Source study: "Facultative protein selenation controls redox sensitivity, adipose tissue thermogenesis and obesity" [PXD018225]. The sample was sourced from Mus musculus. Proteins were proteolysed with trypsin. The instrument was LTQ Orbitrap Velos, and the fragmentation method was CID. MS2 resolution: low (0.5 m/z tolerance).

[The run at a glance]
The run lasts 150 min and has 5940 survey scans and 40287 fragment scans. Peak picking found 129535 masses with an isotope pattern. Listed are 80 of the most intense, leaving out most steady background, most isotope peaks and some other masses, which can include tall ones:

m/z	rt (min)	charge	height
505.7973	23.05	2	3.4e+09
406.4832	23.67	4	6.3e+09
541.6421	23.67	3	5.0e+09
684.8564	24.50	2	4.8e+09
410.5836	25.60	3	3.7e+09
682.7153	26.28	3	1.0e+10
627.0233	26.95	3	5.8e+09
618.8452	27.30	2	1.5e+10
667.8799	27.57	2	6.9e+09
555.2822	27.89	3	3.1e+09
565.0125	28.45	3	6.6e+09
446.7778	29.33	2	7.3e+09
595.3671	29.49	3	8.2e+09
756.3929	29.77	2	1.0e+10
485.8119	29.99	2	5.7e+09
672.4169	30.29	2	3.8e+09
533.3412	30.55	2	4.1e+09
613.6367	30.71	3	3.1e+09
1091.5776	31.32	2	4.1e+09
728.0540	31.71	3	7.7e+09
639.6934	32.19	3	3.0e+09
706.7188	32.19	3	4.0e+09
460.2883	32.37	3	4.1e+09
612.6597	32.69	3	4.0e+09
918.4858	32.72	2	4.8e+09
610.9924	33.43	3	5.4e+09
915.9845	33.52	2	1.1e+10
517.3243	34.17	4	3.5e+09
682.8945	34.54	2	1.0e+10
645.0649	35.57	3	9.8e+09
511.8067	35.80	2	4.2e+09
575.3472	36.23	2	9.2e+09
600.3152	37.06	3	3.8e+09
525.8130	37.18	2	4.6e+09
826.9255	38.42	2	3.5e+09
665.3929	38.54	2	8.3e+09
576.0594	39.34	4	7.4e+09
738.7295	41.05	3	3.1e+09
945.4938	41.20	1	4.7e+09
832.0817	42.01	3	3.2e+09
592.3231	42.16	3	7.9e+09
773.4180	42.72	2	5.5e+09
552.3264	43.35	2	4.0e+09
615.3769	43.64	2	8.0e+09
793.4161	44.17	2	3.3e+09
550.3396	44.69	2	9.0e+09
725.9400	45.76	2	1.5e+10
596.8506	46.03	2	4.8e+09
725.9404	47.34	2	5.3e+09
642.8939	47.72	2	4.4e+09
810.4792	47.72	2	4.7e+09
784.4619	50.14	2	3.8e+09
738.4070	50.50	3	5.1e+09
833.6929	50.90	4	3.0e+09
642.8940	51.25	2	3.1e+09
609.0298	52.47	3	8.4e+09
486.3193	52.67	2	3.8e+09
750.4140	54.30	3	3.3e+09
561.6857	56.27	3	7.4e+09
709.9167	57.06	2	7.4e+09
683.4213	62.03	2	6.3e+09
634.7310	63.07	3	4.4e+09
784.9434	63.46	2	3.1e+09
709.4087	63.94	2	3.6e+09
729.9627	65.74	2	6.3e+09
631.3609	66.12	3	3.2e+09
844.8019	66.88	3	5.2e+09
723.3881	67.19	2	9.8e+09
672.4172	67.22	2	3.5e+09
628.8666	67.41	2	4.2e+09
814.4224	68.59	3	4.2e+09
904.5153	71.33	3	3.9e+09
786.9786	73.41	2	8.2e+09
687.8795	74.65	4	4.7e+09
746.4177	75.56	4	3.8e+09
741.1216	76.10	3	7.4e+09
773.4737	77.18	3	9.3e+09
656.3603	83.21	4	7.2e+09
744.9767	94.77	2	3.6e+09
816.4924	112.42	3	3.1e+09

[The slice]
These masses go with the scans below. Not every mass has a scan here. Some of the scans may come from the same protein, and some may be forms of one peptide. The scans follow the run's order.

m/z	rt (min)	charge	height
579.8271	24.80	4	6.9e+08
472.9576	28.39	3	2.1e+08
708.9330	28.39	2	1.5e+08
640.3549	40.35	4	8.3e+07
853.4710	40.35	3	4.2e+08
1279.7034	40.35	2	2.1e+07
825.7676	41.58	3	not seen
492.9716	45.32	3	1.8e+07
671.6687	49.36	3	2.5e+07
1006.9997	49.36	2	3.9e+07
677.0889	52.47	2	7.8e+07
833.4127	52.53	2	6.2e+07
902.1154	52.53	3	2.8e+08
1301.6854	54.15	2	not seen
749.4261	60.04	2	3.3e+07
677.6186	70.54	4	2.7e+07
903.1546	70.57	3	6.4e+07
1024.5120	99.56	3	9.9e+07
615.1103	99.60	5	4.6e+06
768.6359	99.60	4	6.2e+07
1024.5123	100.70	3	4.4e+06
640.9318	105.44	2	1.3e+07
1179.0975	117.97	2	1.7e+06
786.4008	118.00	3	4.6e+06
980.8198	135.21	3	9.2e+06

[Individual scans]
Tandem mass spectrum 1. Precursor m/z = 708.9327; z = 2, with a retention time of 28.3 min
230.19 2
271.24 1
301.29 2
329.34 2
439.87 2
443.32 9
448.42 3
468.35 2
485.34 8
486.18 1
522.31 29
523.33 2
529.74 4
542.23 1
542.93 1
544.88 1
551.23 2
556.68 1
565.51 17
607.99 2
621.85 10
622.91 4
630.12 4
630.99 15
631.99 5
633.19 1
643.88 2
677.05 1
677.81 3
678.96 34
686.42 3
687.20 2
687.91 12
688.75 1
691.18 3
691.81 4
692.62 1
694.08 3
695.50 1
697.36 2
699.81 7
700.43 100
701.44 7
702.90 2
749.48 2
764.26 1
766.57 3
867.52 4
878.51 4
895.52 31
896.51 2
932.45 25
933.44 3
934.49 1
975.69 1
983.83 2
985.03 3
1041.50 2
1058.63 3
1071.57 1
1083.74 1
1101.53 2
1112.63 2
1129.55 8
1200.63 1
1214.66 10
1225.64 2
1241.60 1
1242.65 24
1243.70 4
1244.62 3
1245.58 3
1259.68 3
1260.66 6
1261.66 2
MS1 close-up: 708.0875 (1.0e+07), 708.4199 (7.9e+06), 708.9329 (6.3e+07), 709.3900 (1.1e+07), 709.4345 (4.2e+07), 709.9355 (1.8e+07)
Interpreted peaks:
y(4)	522.31
y(8)	932.45
b(1)	329.34
b(2)	485.34
b(5)	766.57
b(6)	895.52
b(7)	1058.63
b(7)²⁺	529.74
b(8)	1129.55
b(9)	1242.65
b(9)²⁺	621.85
b(6)-NH3	878.51
b(9)-NH3	1225.64
a(6)	867.52
a(9)	1214.66
b(8)²⁺ or b(3)-NH3	565.51
p-H2O²⁺	699.81
b(2)+i	486.18
y(4)+i	523.33
b(6)+i	896.51
y(8)+i	933.44
b(9)+i	1243.70
Top candidate: [+229.1629]-VRPAIEYALR
ID confidence: 0.99
Protein: Atrial natriuretic peptide receptor 3 (Npr3, P70180)

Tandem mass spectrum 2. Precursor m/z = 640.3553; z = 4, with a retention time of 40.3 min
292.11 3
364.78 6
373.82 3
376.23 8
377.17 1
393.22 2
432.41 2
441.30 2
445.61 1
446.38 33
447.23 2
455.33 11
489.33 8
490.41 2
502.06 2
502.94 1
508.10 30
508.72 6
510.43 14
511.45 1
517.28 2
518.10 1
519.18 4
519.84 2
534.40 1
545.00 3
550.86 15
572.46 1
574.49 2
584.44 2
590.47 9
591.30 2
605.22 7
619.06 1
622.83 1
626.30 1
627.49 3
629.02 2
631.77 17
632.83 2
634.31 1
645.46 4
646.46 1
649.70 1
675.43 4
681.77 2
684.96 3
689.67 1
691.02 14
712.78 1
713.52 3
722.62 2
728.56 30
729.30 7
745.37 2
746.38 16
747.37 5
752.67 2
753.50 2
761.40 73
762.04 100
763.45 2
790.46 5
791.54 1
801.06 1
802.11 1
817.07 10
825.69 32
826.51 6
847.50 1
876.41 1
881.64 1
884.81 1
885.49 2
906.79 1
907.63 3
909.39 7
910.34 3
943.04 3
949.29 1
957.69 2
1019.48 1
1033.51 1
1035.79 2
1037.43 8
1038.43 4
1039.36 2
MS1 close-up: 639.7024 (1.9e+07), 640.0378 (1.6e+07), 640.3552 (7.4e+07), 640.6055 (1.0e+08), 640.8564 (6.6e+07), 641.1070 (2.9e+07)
Interpreted peaks:
y(1)	376.23
y(3)	675.43
y(4)	790.46
y(6)²⁺	631.77
y(8)²⁺	761.40
y(8)³⁺	508.10
y(9)²⁺	825.69
y(9)³⁺	550.86
b(4)	645.46
b(5)	746.38
b(6)	909.39
b(6)²⁺	455.33
b(7)	1037.43
b(5)-NH3	729.30
b(7)-H2O²⁺	510.43
y(1)+i	377.17
b(4)+i	646.46
b(5)+i	747.37
y(4)+i	791.54
b(6)+i	910.34
b(7)+i	1038.43
Top candidate: [+229.1629]-ADTQTYQPYNK[+229.1629]DWIK[+229.1629]
ID confidence: 0.99
Protein: Enhancer of rudimentary homolog (Erh, P84089)

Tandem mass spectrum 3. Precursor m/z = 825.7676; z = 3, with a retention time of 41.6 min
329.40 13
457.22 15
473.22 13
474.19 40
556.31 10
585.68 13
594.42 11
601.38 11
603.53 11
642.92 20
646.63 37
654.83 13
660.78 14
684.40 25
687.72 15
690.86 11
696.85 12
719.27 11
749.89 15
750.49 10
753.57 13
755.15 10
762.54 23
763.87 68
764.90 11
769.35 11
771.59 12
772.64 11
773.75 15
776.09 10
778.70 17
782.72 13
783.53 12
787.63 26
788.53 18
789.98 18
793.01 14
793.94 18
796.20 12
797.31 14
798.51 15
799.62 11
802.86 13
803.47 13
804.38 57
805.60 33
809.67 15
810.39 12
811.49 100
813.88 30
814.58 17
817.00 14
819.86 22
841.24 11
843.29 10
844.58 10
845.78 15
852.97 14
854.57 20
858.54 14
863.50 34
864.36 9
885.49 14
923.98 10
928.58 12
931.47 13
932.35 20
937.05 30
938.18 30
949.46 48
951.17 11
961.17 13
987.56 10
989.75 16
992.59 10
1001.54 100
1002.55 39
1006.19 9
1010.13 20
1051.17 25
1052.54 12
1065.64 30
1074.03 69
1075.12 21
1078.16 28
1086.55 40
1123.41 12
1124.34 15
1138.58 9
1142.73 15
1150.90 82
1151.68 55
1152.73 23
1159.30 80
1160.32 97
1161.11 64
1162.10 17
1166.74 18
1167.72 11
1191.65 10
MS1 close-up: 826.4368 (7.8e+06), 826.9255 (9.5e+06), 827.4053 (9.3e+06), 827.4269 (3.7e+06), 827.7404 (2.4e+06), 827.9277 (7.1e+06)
Interpreted peaks:
y(4)	474.19
y(6)	750.49
y(8)	949.46
y(10)	1191.65
y(13)²⁺	796.20
y(14)²⁺	852.97
y(17)²⁺	1010.13
y(18)²⁺	1074.03
b(3)	556.31
b(4)	684.40
b(6)	885.49
b(9)²⁺	642.92
b(11)²⁺	763.87
b(13)²⁺	863.50
b(14)²⁺	937.05
b(15)²⁺	1001.54
b(16)²⁺	1051.17
b(17)²⁺	1086.55
b(18)²⁺	1150.90
b(2) or y(4)-NH3	457.22
Top candidate: [+229.1629]-VQVQSNRENLEQAFEVAER
ID confidence: 0.99
Protein: Microtubule-actin cross-linking factor 1, isoforms 1/2/3/4 (Macf1, Q9QXZ0)

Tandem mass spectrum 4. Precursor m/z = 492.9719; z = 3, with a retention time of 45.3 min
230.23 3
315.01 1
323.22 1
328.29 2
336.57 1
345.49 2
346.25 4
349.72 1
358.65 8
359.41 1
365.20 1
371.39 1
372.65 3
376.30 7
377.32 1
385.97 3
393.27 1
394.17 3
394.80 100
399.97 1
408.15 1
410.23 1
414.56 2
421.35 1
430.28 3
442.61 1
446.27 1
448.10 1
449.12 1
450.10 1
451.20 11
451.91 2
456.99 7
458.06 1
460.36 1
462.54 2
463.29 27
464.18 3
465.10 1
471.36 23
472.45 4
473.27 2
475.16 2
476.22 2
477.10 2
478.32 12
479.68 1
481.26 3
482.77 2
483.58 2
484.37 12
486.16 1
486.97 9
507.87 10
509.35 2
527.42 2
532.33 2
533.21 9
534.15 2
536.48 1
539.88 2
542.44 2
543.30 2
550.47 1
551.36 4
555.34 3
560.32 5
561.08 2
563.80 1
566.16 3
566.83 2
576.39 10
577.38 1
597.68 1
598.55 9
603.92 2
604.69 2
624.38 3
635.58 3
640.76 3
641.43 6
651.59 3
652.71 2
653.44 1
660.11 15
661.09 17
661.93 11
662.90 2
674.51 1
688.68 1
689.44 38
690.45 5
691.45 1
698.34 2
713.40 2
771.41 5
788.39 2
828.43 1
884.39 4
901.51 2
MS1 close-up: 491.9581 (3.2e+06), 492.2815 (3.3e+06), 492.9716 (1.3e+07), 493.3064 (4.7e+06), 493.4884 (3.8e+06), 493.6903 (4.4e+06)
Interpreted peaks:
y(1)	376.30
y(2)	463.29
y(3)	576.39
y(4)	689.44
y(4)²⁺	345.49
b(4)	788.39
b(4)²⁺	394.80
b(5)²⁺	451.20
b(6)²⁺	507.87
b(7)²⁺	551.36
b(2)-NH3	555.34
p-H2O³⁺	486.97
y(1)+i	377.32
y(2)+i	464.18
y(3)+i	577.38
y(4)+i	690.45
Top candidate: [+229.1629]-RWTDLLSK[+229.1629]
ID confidence: 0.98
Protein: Microtubule-actin cross-linking factor 1, isoforms 1/2/3/4 (Macf1, Q9QXZ0)

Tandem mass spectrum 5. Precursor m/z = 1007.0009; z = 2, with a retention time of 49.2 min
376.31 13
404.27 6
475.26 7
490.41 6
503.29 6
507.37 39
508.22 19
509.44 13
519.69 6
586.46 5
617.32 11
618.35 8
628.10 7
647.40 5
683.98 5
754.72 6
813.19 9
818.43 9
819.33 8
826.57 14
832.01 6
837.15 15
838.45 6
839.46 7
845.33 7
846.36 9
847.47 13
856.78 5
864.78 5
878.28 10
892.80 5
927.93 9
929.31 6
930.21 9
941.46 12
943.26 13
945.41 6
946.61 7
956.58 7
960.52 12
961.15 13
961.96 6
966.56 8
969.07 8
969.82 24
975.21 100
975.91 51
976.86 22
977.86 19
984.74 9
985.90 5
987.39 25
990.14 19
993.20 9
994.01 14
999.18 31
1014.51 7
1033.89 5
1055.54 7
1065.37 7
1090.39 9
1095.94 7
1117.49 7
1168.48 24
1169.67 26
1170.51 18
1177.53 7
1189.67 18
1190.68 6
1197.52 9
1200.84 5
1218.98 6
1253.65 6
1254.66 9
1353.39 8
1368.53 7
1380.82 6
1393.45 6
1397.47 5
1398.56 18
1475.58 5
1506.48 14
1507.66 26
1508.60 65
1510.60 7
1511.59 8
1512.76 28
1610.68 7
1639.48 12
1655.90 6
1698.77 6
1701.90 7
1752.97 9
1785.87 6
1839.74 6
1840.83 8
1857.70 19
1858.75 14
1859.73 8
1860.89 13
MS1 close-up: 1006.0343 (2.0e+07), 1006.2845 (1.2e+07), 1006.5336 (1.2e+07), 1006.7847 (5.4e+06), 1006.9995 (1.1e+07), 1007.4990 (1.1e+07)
Interpreted peaks:
y(2)	507.37
y(5)	837.15
y(8)	1168.48
y(10)	1510.60
b(2)	404.27
b(3)	503.29
b(4)	617.32
b(5)	845.33
b(11)	1506.48
a(3)	475.26
y(1) or a(2)	376.31
Top candidate: [+229.1629]-SSVNC[+125.0477]PFSSQDMK[+229.1629]
ID confidence: 0.90
Protein: ATP-dependent RNA helicase A (Dhx9, O70133)

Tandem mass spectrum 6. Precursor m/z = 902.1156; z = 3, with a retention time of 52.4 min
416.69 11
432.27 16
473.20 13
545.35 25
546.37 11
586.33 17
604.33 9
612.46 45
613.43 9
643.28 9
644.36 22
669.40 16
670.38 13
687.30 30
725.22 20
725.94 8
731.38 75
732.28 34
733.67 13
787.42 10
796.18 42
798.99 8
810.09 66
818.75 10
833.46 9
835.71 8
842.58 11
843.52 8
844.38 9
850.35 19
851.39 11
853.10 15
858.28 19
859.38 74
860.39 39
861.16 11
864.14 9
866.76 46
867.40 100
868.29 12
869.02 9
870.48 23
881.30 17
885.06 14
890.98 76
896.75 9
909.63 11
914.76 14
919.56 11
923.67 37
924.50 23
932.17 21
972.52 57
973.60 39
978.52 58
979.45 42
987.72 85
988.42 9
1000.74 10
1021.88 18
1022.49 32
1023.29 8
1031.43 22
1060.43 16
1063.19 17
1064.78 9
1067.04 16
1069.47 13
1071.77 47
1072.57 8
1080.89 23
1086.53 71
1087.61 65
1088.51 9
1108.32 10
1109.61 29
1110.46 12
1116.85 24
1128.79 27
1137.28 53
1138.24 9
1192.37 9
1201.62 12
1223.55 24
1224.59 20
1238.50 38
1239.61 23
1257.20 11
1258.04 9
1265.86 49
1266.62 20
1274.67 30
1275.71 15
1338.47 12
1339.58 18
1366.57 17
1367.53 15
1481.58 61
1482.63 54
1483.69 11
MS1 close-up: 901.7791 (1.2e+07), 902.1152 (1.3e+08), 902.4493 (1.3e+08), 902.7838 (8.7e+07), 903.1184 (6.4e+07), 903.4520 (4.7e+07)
Interpreted peaks:
y(3)	432.27
y(4)	545.35
y(5)	644.36
y(6)	731.38
y(7)	859.38
y(8)	972.52
y(9)	1086.53
y(10)	1223.55
y(10)²⁺	612.46
y(14)²⁺	864.14
y(17)²⁺	1060.43
b(2)	473.20
b(3)	586.33
b(4)	687.30
b(5)	850.35
b(6)	978.52
b(8)	1238.50
b(9)	1366.57
b(10)	1481.58
b(11)²⁺	810.09
b(12)²⁺	866.76
b(13)²⁺	923.67
b(14)²⁺	987.72
b(15)²⁺	1031.43
b(17)²⁺	1137.28
b(19)²⁺	1265.86
y(9)-NH3	1069.47
y(4)+i	546.37
y(6)+i	732.28
b(5)+i	851.39
y(7)+i	860.39
y(8)+i	973.60
b(6)+i	979.45
y(10)+i	1224.59
b(8)+i	1239.61
b(9)+i	1367.53
b(10)+i	1482.63
Top candidate: [+229.1629]-NELTYQMEQDHNLQSVLQER
ID confidence: 0.99
Protein: ATP-dependent RNA helicase A (Dhx9, O70133)

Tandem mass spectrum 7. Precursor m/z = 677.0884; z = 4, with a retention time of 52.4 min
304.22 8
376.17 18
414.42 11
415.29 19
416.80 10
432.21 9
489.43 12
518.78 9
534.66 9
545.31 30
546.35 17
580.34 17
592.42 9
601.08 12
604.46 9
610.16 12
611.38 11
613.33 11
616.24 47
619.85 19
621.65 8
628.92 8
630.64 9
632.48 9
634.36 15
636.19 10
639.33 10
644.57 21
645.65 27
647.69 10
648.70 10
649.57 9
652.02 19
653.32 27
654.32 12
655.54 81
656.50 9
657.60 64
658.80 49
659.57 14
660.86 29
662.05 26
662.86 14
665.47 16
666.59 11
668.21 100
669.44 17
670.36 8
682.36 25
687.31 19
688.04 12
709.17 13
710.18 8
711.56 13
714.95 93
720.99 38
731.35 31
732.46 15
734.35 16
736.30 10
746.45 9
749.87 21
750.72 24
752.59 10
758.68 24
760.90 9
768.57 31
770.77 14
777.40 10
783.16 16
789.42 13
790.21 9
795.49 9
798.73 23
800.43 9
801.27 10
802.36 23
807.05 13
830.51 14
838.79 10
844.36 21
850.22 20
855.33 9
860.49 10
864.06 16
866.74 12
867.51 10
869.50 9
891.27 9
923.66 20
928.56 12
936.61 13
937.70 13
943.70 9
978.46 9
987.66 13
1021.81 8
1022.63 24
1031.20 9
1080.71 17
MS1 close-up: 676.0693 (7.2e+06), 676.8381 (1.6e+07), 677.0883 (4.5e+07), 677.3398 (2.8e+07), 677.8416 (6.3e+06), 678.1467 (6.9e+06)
Interpreted peaks:
y(2)	304.22
y(3)	432.21
y(4)	545.31
y(6)	731.35
y(14)²⁺	864.06
b(4)	687.31
b(6)	978.46
b(13)²⁺	923.66
b(14)²⁺	987.66
b(15)²⁺	1031.20
b(16)²⁺	1080.71
y(6)+i	732.46
Top candidate: [+229.1629]-NELTYQMEQDHNLQSVLQER as its M+1 isotope
ID confidence: 0.65
Not ruled out: [+229.1629]-NELTYQMEQDHNLQ[+0.9840]SVLQER (0.20); [+229.1629]-NELTYQMEQDHN[+0.9840]LQSVLQER (0.10)
Deamidation and a 13C precursor both add about 1 Da.
Protein: ATP-dependent RNA helicase A (Dhx9, O70133)

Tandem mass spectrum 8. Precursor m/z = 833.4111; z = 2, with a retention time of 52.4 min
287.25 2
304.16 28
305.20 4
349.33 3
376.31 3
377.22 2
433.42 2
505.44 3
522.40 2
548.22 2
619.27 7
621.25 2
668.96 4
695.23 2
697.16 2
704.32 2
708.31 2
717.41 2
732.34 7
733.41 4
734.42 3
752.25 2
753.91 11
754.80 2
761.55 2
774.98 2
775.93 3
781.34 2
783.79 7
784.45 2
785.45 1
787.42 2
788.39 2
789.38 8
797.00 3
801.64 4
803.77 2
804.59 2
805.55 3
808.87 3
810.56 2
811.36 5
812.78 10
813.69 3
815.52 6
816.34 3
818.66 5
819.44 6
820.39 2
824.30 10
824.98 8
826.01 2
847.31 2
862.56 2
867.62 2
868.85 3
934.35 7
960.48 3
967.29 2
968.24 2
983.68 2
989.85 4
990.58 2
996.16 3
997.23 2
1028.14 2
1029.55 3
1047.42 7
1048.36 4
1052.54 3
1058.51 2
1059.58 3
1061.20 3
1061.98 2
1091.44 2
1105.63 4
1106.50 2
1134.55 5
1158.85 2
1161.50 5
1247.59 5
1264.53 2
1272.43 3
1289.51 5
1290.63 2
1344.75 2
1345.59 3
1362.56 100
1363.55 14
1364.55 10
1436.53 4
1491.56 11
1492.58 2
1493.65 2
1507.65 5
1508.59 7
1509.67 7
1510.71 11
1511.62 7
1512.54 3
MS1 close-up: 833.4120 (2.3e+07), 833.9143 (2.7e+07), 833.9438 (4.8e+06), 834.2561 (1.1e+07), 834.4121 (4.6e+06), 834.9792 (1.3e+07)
Interpreted peaks:
y(2)	304.16
y(7)	934.35
y(9)	1161.50
y(10)	1289.51
b(1)	377.22
b(4)	732.34
b(5)	819.44
b(7)	1134.55
b(8)	1247.59
b(9)	1362.56
b(10)	1491.56
y(10)-NH3	1272.43
b(9)-NH3	1345.59
a(4)	704.32
p-H2O²⁺	824.30
b(4)+i	733.41
b(5)+i	820.39
y(10)+i	1290.63
b(9)+i	1363.55
b(10)+i	1492.58
Top candidate: [+229.1629]-FQNLSC[+125.0477]SLDER
ID confidence: 0.99
Protein: Microtubule-actin cross-linking factor 1, isoforms 1/2/3/4 (Macf1, Q9QXZ0)

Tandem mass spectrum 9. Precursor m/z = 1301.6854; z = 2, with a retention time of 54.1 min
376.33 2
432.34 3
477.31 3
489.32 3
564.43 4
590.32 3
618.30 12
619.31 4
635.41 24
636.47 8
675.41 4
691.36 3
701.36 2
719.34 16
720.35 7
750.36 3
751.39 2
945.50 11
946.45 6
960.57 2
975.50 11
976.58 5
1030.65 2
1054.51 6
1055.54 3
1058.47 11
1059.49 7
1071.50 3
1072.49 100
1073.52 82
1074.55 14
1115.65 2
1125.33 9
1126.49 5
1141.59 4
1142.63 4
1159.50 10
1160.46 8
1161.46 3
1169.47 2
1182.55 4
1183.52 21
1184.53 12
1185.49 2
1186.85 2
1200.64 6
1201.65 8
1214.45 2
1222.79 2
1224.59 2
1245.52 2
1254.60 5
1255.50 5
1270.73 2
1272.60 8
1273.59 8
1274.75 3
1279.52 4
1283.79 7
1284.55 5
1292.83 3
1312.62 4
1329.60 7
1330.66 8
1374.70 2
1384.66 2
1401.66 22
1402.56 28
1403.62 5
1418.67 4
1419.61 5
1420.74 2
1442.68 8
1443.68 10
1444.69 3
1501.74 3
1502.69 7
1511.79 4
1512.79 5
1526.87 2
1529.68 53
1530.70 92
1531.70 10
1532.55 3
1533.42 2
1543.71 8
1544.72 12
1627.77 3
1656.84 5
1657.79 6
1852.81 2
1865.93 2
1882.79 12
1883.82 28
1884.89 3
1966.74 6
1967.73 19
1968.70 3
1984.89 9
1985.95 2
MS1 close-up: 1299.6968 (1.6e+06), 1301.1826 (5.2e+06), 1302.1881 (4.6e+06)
Interpreted peaks:
y(1)	376.33
y(2)	477.31
y(3)	564.43
y(4)	635.41
y(5)	750.36
y(7)	975.50
y(8)	1072.49
y(9)	1200.64
y(10)	1329.60
y(11)	1442.68
y(12)	1543.71
y(13)	1656.84
y(15)	1882.79
b(2)	432.34
b(3)	489.32
b(4)	618.30
b(5)	719.34
b(7)	945.50
b(8)	1058.47
b(9)	1159.50
b(10)	1272.60
b(11)	1401.66
b(12)	1529.68
y(8)-H2O	1054.51
y(9)-H2O	1182.55
y(9)-NH3	1183.52
y(10)-NH3	1312.62
y(15)-NH3	1865.93
b(5)-H2O	701.36
b(9)-H2O	1141.59
b(10)-H2O	1254.60
b(12)-H2O	1511.79
b(12)-NH3	1512.79
a(4)	590.32
a(5)	691.36
a(12)	1501.74
b(4)+i	619.31
y(4)+i	636.47
b(5)+i	720.35
b(7)+i	946.45
y(7)+i	976.58
b(8)+i	1059.49
y(8)+i	1073.52
b(9)-H2O+i	1142.63
b(9)+i	1160.46
y(9)-NH3+i	1184.53
b(10)-H2O+i	1255.50
y(13)+i	1657.79
Top candidate: [+229.1629]-MAGETPELTLEQPPQDASTK[+229.1629] as its M+1 isotope
ID confidence: 0.95
Protein: Apoptosis regulator BAX (Bax, Q07813)

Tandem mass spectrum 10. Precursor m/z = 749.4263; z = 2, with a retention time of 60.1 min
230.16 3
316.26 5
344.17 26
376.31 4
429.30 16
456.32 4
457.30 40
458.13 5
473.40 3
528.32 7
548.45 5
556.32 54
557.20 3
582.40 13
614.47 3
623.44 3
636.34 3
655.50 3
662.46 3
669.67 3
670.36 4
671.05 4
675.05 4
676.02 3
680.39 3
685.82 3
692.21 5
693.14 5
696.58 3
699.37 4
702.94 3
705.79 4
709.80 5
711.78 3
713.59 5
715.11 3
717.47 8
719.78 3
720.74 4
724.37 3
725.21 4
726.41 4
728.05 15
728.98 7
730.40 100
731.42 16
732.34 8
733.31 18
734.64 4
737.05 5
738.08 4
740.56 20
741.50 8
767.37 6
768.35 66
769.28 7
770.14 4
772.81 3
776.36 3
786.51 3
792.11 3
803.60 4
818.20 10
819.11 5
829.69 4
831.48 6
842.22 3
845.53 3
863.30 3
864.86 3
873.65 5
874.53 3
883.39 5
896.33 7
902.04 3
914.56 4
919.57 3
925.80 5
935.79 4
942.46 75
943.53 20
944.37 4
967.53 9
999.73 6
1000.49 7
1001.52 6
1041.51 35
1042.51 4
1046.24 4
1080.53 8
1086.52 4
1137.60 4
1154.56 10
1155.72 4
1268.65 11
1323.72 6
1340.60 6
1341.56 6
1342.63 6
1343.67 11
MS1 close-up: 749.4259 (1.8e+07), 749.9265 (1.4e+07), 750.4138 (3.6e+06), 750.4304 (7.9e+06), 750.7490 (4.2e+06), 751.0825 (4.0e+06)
Interpreted peaks:
y(7)	730.40
y(9)	942.46
y(10)	1041.51
y(11)	1154.56
b(1)	344.17
b(2)	457.30
b(3)	556.32
b(5)	768.35
b(8)	967.53
b(9)	1080.53
b(11)	1323.72
b(4)-NH3	636.34
a(1)	316.26
a(2)	429.30
a(3)	528.32
p-H2O²⁺	740.56
b(2)+i	458.13
b(3)+i	557.20
y(7)+i	731.42
b(5)+i	769.28
y(9)+i	943.53
y(10)+i	1042.51
y(11)+i	1155.72
Top candidate: [+229.1629]-NIVPDGAALGWR
ID confidence: 0.99
Protein: Receptor-transporting protein 4 (Rtp4, Q9ER80)

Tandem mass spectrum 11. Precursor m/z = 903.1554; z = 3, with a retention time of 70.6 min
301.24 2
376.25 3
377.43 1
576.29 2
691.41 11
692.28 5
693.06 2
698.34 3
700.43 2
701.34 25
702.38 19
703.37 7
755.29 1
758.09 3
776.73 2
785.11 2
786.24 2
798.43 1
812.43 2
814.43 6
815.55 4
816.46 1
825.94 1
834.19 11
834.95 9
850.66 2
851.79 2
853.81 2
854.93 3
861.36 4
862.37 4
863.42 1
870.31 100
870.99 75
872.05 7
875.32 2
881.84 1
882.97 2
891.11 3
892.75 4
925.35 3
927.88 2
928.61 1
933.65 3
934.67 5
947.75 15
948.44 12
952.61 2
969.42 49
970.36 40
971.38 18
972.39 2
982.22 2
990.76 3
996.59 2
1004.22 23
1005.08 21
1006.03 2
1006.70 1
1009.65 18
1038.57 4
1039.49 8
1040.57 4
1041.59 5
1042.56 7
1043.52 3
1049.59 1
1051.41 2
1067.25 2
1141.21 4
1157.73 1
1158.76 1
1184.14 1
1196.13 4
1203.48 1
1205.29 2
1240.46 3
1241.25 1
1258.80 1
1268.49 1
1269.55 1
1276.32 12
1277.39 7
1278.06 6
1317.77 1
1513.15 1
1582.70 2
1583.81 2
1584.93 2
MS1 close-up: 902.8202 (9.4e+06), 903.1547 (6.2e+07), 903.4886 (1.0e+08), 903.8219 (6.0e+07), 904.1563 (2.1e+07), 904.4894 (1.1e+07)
Interpreted peaks:
y(1)	376.25
y(3)	701.34
y(4)	814.43
y(6)	1041.59
y(10)²⁺	870.31
b(4)	691.41
b(6)	969.42
b(9)²⁺	776.73
b(10)²⁺	834.19
b(11)²⁺	891.11
b(12)²⁺	947.75
b(13)²⁺	1004.22
a(7)	1038.57
b(4)+i	692.28
y(4)+i	815.55
Top candidate: [+229.1629]-AQFDYDPQK[+229.1629]DNLIPC[+125.0477]K[+229.1629]
ID confidence: 0.99
Protein: 55 kDa erythrocyte membrane protein (Mpp1, P70290)

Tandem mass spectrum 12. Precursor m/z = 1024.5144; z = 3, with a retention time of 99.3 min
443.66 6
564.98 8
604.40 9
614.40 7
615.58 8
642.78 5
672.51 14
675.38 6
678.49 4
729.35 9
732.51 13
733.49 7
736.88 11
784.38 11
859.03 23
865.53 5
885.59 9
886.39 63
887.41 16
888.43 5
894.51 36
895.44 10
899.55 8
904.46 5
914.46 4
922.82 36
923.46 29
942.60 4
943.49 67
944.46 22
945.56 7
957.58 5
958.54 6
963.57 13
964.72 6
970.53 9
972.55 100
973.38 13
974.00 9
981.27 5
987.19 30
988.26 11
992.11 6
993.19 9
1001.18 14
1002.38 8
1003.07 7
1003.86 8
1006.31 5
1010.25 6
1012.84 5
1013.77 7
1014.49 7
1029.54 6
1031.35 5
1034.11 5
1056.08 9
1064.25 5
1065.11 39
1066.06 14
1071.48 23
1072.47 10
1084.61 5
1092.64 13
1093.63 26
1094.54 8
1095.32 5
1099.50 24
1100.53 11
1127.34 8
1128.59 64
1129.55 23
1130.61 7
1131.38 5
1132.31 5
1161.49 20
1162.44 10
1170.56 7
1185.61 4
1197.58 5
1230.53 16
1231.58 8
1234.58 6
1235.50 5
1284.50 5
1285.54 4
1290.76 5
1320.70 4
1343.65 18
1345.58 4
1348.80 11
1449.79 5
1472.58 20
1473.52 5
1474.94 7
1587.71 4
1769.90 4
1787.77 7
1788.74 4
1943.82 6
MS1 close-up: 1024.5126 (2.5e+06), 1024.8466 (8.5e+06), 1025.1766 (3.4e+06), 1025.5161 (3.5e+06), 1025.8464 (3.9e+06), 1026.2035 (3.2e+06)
Interpreted peaks:
y(2)	604.40
y(3)	675.38
y(4)	732.51
y(6)	886.39
y(6)²⁺	443.66
y(7)	943.49
y(8)	1014.49
y(9)	1071.48
y(10)	1128.59
y(11)²⁺	614.40
y(12)	1284.50
y(12)²⁺	642.78
y(13)²⁺	678.49
y(18)²⁺	987.19
b(5)	784.38
b(6)	899.55
b(7)	970.53
b(8)	1099.50
b(9)	1230.53
b(10)	1343.65
b(10)²⁺	672.51
b(11)	1472.58
b(11)²⁺	736.88
b(12)	1587.71
b(13)²⁺	859.03
b(14)	1787.77
b(14)²⁺	894.51
b(15)²⁺	922.82
b(16)	1943.82
b(16)²⁺	972.55
b(17)²⁺	1001.18
b(18)²⁺	1029.54
b(19)²⁺	1065.11
b(20)²⁺	1093.63
b(22)²⁺	1170.56
b(24)²⁺	1234.58
b(25)²⁺	1348.80
b(14)-H2O²⁺	885.59
b(16)-H2O²⁺	963.57
b(19)-H2O²⁺	1056.08
b(20)-H2O²⁺	1084.61
b(22)-H2O²⁺	1161.49
y(4)+i	733.49
y(6)+i	887.41
y(7)+i	944.46
y(9)+i	1072.47
b(8)+i	1100.53
y(10)+i	1129.55
b(9)+i	1231.58
y(12)+i	1285.54
b(11)+i	1473.52
b(14)+i	1788.74
Top candidate: [+229.1629]-LQEALDAEMLEDEAGVGGAGPGGAC[+125.0477]K[+229.1629]
ID confidence: 0.99
Protein: Heterogeneous nuclear ribonucleoprotein U-like protein 2 (Hnrnpul2, Q00PI9)

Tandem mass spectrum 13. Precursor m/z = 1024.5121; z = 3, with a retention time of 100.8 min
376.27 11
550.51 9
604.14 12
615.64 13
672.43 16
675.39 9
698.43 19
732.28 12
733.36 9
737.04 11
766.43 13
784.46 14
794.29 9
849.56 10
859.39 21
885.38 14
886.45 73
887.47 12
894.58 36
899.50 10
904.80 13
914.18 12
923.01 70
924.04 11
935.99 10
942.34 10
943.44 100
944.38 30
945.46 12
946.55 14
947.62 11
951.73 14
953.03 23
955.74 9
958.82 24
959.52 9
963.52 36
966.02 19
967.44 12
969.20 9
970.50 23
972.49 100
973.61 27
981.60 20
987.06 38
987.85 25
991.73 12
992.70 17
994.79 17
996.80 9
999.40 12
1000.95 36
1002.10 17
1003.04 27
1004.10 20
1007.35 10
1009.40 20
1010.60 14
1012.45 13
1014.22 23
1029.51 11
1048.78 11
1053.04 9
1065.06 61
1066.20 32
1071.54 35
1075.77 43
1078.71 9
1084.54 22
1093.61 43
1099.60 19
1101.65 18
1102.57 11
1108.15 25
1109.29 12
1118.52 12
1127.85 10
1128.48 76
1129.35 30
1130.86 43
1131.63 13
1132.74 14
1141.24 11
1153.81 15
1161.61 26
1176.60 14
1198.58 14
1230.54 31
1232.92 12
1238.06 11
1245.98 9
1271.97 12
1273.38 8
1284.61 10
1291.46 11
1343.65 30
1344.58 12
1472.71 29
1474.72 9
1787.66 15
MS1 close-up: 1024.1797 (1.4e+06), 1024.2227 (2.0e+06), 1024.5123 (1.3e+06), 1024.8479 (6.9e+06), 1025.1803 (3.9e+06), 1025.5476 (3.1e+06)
The same precursor as scan 12, but 2 min later. Recurring here: that scan's y(3), y(4), y(6), y(7), y(9), y(10), y(12) and y(18)²⁺.
Interpreted peaks:
y(1)	376.27
y(2)	604.14
y(3)	675.39
y(4)	732.28
y(6)	886.45
y(7)	943.44
y(9)	1071.54
y(10)	1128.48
y(12)	1284.61
y(18)²⁺	987.06
b(5)	784.46
b(6)	899.50
b(7)	970.50
b(8)	1099.60
b(9)	1230.54
b(10)	1343.65
b(11)	1472.71
b(13)²⁺	859.39
b(14)²⁺	894.58
b(15)²⁺	923.01
b(16)²⁺	972.49
b(17)²⁺	1000.95
b(18)²⁺	1029.51
b(19)²⁺	1065.06
b(20)²⁺	1093.61
b(5)-H2O	766.43
b(14)-H2O²⁺	885.38
b(16)-H2O²⁺	963.52
b(20)-H2O²⁺	1084.54
b(22)-H2O²⁺	1161.61
y(6)+i	887.47
y(7)+i	944.38
y(10)+i	1129.35
b(10)+i	1344.58
Top candidate: [+229.1629]-LQEALDAEMLEDEAGVGGAGPGGAC[+125.0477]K[+229.1629]
ID confidence: 0.99
Protein: Heterogeneous nuclear ribonucleoprotein U-like protein 2 (Hnrnpul2, Q00PI9)

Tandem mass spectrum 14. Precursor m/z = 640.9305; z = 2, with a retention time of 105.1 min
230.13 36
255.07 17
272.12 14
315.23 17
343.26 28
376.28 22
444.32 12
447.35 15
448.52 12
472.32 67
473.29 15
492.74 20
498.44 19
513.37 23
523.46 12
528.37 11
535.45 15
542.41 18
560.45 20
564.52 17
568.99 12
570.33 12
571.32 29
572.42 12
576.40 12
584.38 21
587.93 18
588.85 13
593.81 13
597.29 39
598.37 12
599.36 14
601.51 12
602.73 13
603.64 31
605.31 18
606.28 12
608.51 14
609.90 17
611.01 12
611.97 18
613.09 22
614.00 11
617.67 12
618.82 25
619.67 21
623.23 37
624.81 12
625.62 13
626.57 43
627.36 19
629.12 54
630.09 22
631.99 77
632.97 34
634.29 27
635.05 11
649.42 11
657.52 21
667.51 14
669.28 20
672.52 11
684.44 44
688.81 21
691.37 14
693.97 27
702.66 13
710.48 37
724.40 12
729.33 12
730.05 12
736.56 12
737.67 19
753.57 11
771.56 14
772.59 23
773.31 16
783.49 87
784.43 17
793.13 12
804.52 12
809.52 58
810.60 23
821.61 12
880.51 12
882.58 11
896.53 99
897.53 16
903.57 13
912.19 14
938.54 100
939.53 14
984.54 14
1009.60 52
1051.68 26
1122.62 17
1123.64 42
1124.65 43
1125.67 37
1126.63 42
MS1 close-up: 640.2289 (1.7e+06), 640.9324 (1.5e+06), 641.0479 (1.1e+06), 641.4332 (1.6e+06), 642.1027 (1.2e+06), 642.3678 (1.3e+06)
Interpreted peaks:
y(2)	272.12
y(4)	498.44
y(5)	597.29
y(6)	710.48
y(7)	809.52
y(8)	938.54
b(1)	343.26
b(2)	472.32
b(3)	571.32
b(4)	684.44
b(5)	783.49
b(6)	896.53
b(7)	1009.60
y(2)-NH3	255.07
a(1)	315.23
a(2)	444.32
p-H2O²⁺	631.99
b(2)+i	473.29
b(3)+i	572.42
y(5)+i	598.37
b(5)+i	784.43
y(7)+i	810.60
b(6)+i	897.53
y(8)+i	939.53
Top candidate: [+229.1629]-IEVLVLLPR
ID confidence: 0.99
Protein: Atrial natriuretic peptide receptor 3 (Npr3, P70180)

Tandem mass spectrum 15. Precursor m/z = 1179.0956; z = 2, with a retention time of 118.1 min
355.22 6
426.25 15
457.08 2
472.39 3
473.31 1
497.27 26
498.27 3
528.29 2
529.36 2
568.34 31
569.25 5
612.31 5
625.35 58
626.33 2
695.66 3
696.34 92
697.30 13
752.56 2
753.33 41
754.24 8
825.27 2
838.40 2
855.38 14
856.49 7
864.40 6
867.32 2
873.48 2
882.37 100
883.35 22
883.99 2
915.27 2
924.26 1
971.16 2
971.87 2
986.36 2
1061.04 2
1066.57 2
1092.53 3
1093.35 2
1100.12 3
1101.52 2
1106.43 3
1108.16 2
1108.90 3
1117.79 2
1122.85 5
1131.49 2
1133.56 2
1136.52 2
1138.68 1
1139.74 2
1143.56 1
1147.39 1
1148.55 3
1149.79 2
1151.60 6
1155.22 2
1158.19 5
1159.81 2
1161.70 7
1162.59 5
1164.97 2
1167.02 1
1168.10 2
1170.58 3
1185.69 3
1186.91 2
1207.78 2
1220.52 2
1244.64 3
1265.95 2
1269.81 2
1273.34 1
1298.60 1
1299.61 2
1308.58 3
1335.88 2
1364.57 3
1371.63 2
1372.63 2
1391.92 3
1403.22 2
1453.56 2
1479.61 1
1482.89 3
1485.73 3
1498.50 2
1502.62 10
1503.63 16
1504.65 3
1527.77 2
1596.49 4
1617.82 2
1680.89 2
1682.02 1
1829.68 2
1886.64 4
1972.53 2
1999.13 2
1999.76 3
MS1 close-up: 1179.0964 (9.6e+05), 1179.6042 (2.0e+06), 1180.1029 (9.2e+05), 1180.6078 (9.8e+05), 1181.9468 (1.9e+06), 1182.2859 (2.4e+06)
Interpreted peaks:
y(6)	873.48
y(9)	1185.69
y(12)	1502.62
b(2)	472.39
b(6)	855.38
y(12)-NH3	1485.73
b(6)-NH3	838.40
Top candidate: [+229.1629]-EIGPNDGFLAQLC[+125.0477]QLNDR
ID confidence: 0.90
Protein: Dual specificity protein phosphatase 3 (Dusp3, Q9D7X3)

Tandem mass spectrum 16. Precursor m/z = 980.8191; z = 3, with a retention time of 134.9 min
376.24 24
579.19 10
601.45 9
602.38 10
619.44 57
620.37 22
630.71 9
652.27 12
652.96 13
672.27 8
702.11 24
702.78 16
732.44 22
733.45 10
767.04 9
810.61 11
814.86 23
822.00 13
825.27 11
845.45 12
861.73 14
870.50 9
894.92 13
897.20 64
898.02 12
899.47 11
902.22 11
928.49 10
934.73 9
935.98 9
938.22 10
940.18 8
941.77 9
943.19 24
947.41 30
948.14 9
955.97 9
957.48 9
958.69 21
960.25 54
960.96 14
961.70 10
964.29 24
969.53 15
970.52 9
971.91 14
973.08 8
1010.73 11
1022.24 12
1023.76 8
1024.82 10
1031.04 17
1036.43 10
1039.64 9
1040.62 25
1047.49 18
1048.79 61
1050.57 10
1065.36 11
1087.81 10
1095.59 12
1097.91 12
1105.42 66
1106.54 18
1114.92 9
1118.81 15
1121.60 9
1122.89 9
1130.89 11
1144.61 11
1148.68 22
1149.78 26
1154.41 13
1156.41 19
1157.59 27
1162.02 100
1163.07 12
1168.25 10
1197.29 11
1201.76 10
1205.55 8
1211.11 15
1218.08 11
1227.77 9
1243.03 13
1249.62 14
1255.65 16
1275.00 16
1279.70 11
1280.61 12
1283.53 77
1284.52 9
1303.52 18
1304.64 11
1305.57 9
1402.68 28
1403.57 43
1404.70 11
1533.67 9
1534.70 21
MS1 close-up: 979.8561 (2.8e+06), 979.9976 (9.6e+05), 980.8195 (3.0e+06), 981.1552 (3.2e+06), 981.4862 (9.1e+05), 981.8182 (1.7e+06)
Interpreted peaks:
y(1)	376.24
y(3)	619.44
y(4)	732.44
y(5)	845.45
y(7)	1047.49
y(8)	1148.68
y(9)	1279.70
y(14)²⁺	928.49
b(10)	1303.52
b(11)	1402.68
b(11)²⁺	702.11
b(12)	1533.67
b(14)²⁺	897.20
b(15)²⁺	947.41
b(17)²⁺	1048.79
b(18)²⁺	1105.42
b(19)²⁺	1162.02
b(21)²⁺	1283.53
y(3)+i	620.37
y(4)+i	733.45
b(10)+i	1304.64
Top candidate: [+229.1629]-ADGGVC[+125.0477]NNAFVMQMTSDLINEK[+229.1629]
ID confidence: 0.99
Protein: Glycerol kinase 5 (Gk5, Q8BX05)

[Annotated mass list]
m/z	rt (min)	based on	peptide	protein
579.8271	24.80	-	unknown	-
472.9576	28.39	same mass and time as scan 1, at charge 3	[+229.1629]-VRPAIEYALR	Npr3
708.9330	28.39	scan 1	[+229.1629]-VRPAIEYALR	Npr3
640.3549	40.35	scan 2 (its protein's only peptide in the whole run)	[+229.1629]-ADTQTYQPYNK[+229.1629]DWIK[+229.1629]	Erh (rests on one peptide)
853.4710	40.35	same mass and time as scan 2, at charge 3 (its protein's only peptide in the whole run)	[+229.1629]-ADTQTYQPYNK[+229.1629]DWIK[+229.1629]	Erh (rests on one peptide)
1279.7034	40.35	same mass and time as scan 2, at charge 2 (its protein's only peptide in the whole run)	[+229.1629]-ADTQTYQPYNK[+229.1629]DWIK[+229.1629]	Erh (rests on one peptide)
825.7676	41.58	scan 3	[+229.1629]-VQVQSNRENLEQAFEVAER	Macf1
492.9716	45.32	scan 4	[+229.1629]-RWTDLLSK[+229.1629]	Macf1
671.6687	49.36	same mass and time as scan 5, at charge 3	[+229.1629]-SSVNC[+125.0477]PFSSQDMK[+229.1629]	Dhx9
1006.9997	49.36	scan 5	[+229.1629]-SSVNC[+125.0477]PFSSQDMK[+229.1629]	Dhx9
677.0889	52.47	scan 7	[+229.1629]-NELTYQMEQDHNLQSVLQER as its M+1 isotope (uncertain)	Dhx9
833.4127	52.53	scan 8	[+229.1629]-FQNLSC[+125.0477]SLDER	Macf1
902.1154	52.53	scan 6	[+229.1629]-NELTYQMEQDHNLQSVLQER	Dhx9
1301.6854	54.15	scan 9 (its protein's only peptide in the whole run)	[+229.1629]-MAGETPELTLEQPPQDASTK[+229.1629] as its M+1 isotope	Bax (rests on one peptide)
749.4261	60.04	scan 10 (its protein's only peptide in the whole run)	[+229.1629]-NIVPDGAALGWR	Rtp4 (rests on one peptide)
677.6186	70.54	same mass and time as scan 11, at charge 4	[+229.1629]-AQFDYDPQK[+229.1629]DNLIPC[+125.0477]K[+229.1629]	Mpp1
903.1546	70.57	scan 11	[+229.1629]-AQFDYDPQK[+229.1629]DNLIPC[+125.0477]K[+229.1629]	Mpp1
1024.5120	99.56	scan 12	[+229.1629]-LQEALDAEMLEDEAGVGGAGPGGAC[+125.0477]K[+229.1629]	Hnrnpul2
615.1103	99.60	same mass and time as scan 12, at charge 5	[+229.1629]-LQEALDAEMLEDEAGVGGAGPGGAC[+125.0477]K[+229.1629]	Hnrnpul2
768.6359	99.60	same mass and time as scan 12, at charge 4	[+229.1629]-LQEALDAEMLEDEAGVGGAGPGGAC[+125.0477]K[+229.1629]	Hnrnpul2
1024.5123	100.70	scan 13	[+229.1629]-LQEALDAEMLEDEAGVGGAGPGGAC[+125.0477]K[+229.1629]	Hnrnpul2
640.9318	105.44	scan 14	[+229.1629]-IEVLVLLPR	Npr3
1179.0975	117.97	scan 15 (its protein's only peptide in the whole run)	[+229.1629]-EIGPNDGFLAQLC[+125.0477]QLNDR	Dusp3 (rests on one peptide)
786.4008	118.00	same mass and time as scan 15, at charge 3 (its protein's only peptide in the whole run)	[+229.1629]-EIGPNDGFLAQLC[+125.0477]QLNDR	Dusp3 (rests on one peptide)
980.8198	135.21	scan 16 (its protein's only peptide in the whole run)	[+229.1629]-ADGGVC[+125.0477]NNAFVMQMTSDLINEK[+229.1629]	Gk5 (rests on one peptide)

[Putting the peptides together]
- Scans 1 and 14: 2 peptides of Atrial natriuretic peptide receptor 3 (Npr3, P70180). These scans cover residues 48-56 and 67-76 of its 536 residues.
- Scans 3, 4 and 8: 3 peptides of Microtubule-actin cross-linking factor 1, isoforms 1/2/3/4 (Macf1, Q9QXZ0). These scans cover residues 246-264, 4055-4065 and 5392-5399 of its 7354 residues.
- Scans 5, 6 and 7: 2 peptides of ATP-dependent RNA helicase A (Dhx9, O70133). These scans cover residues 368-387 and 1027-1039 of its 1380 residues.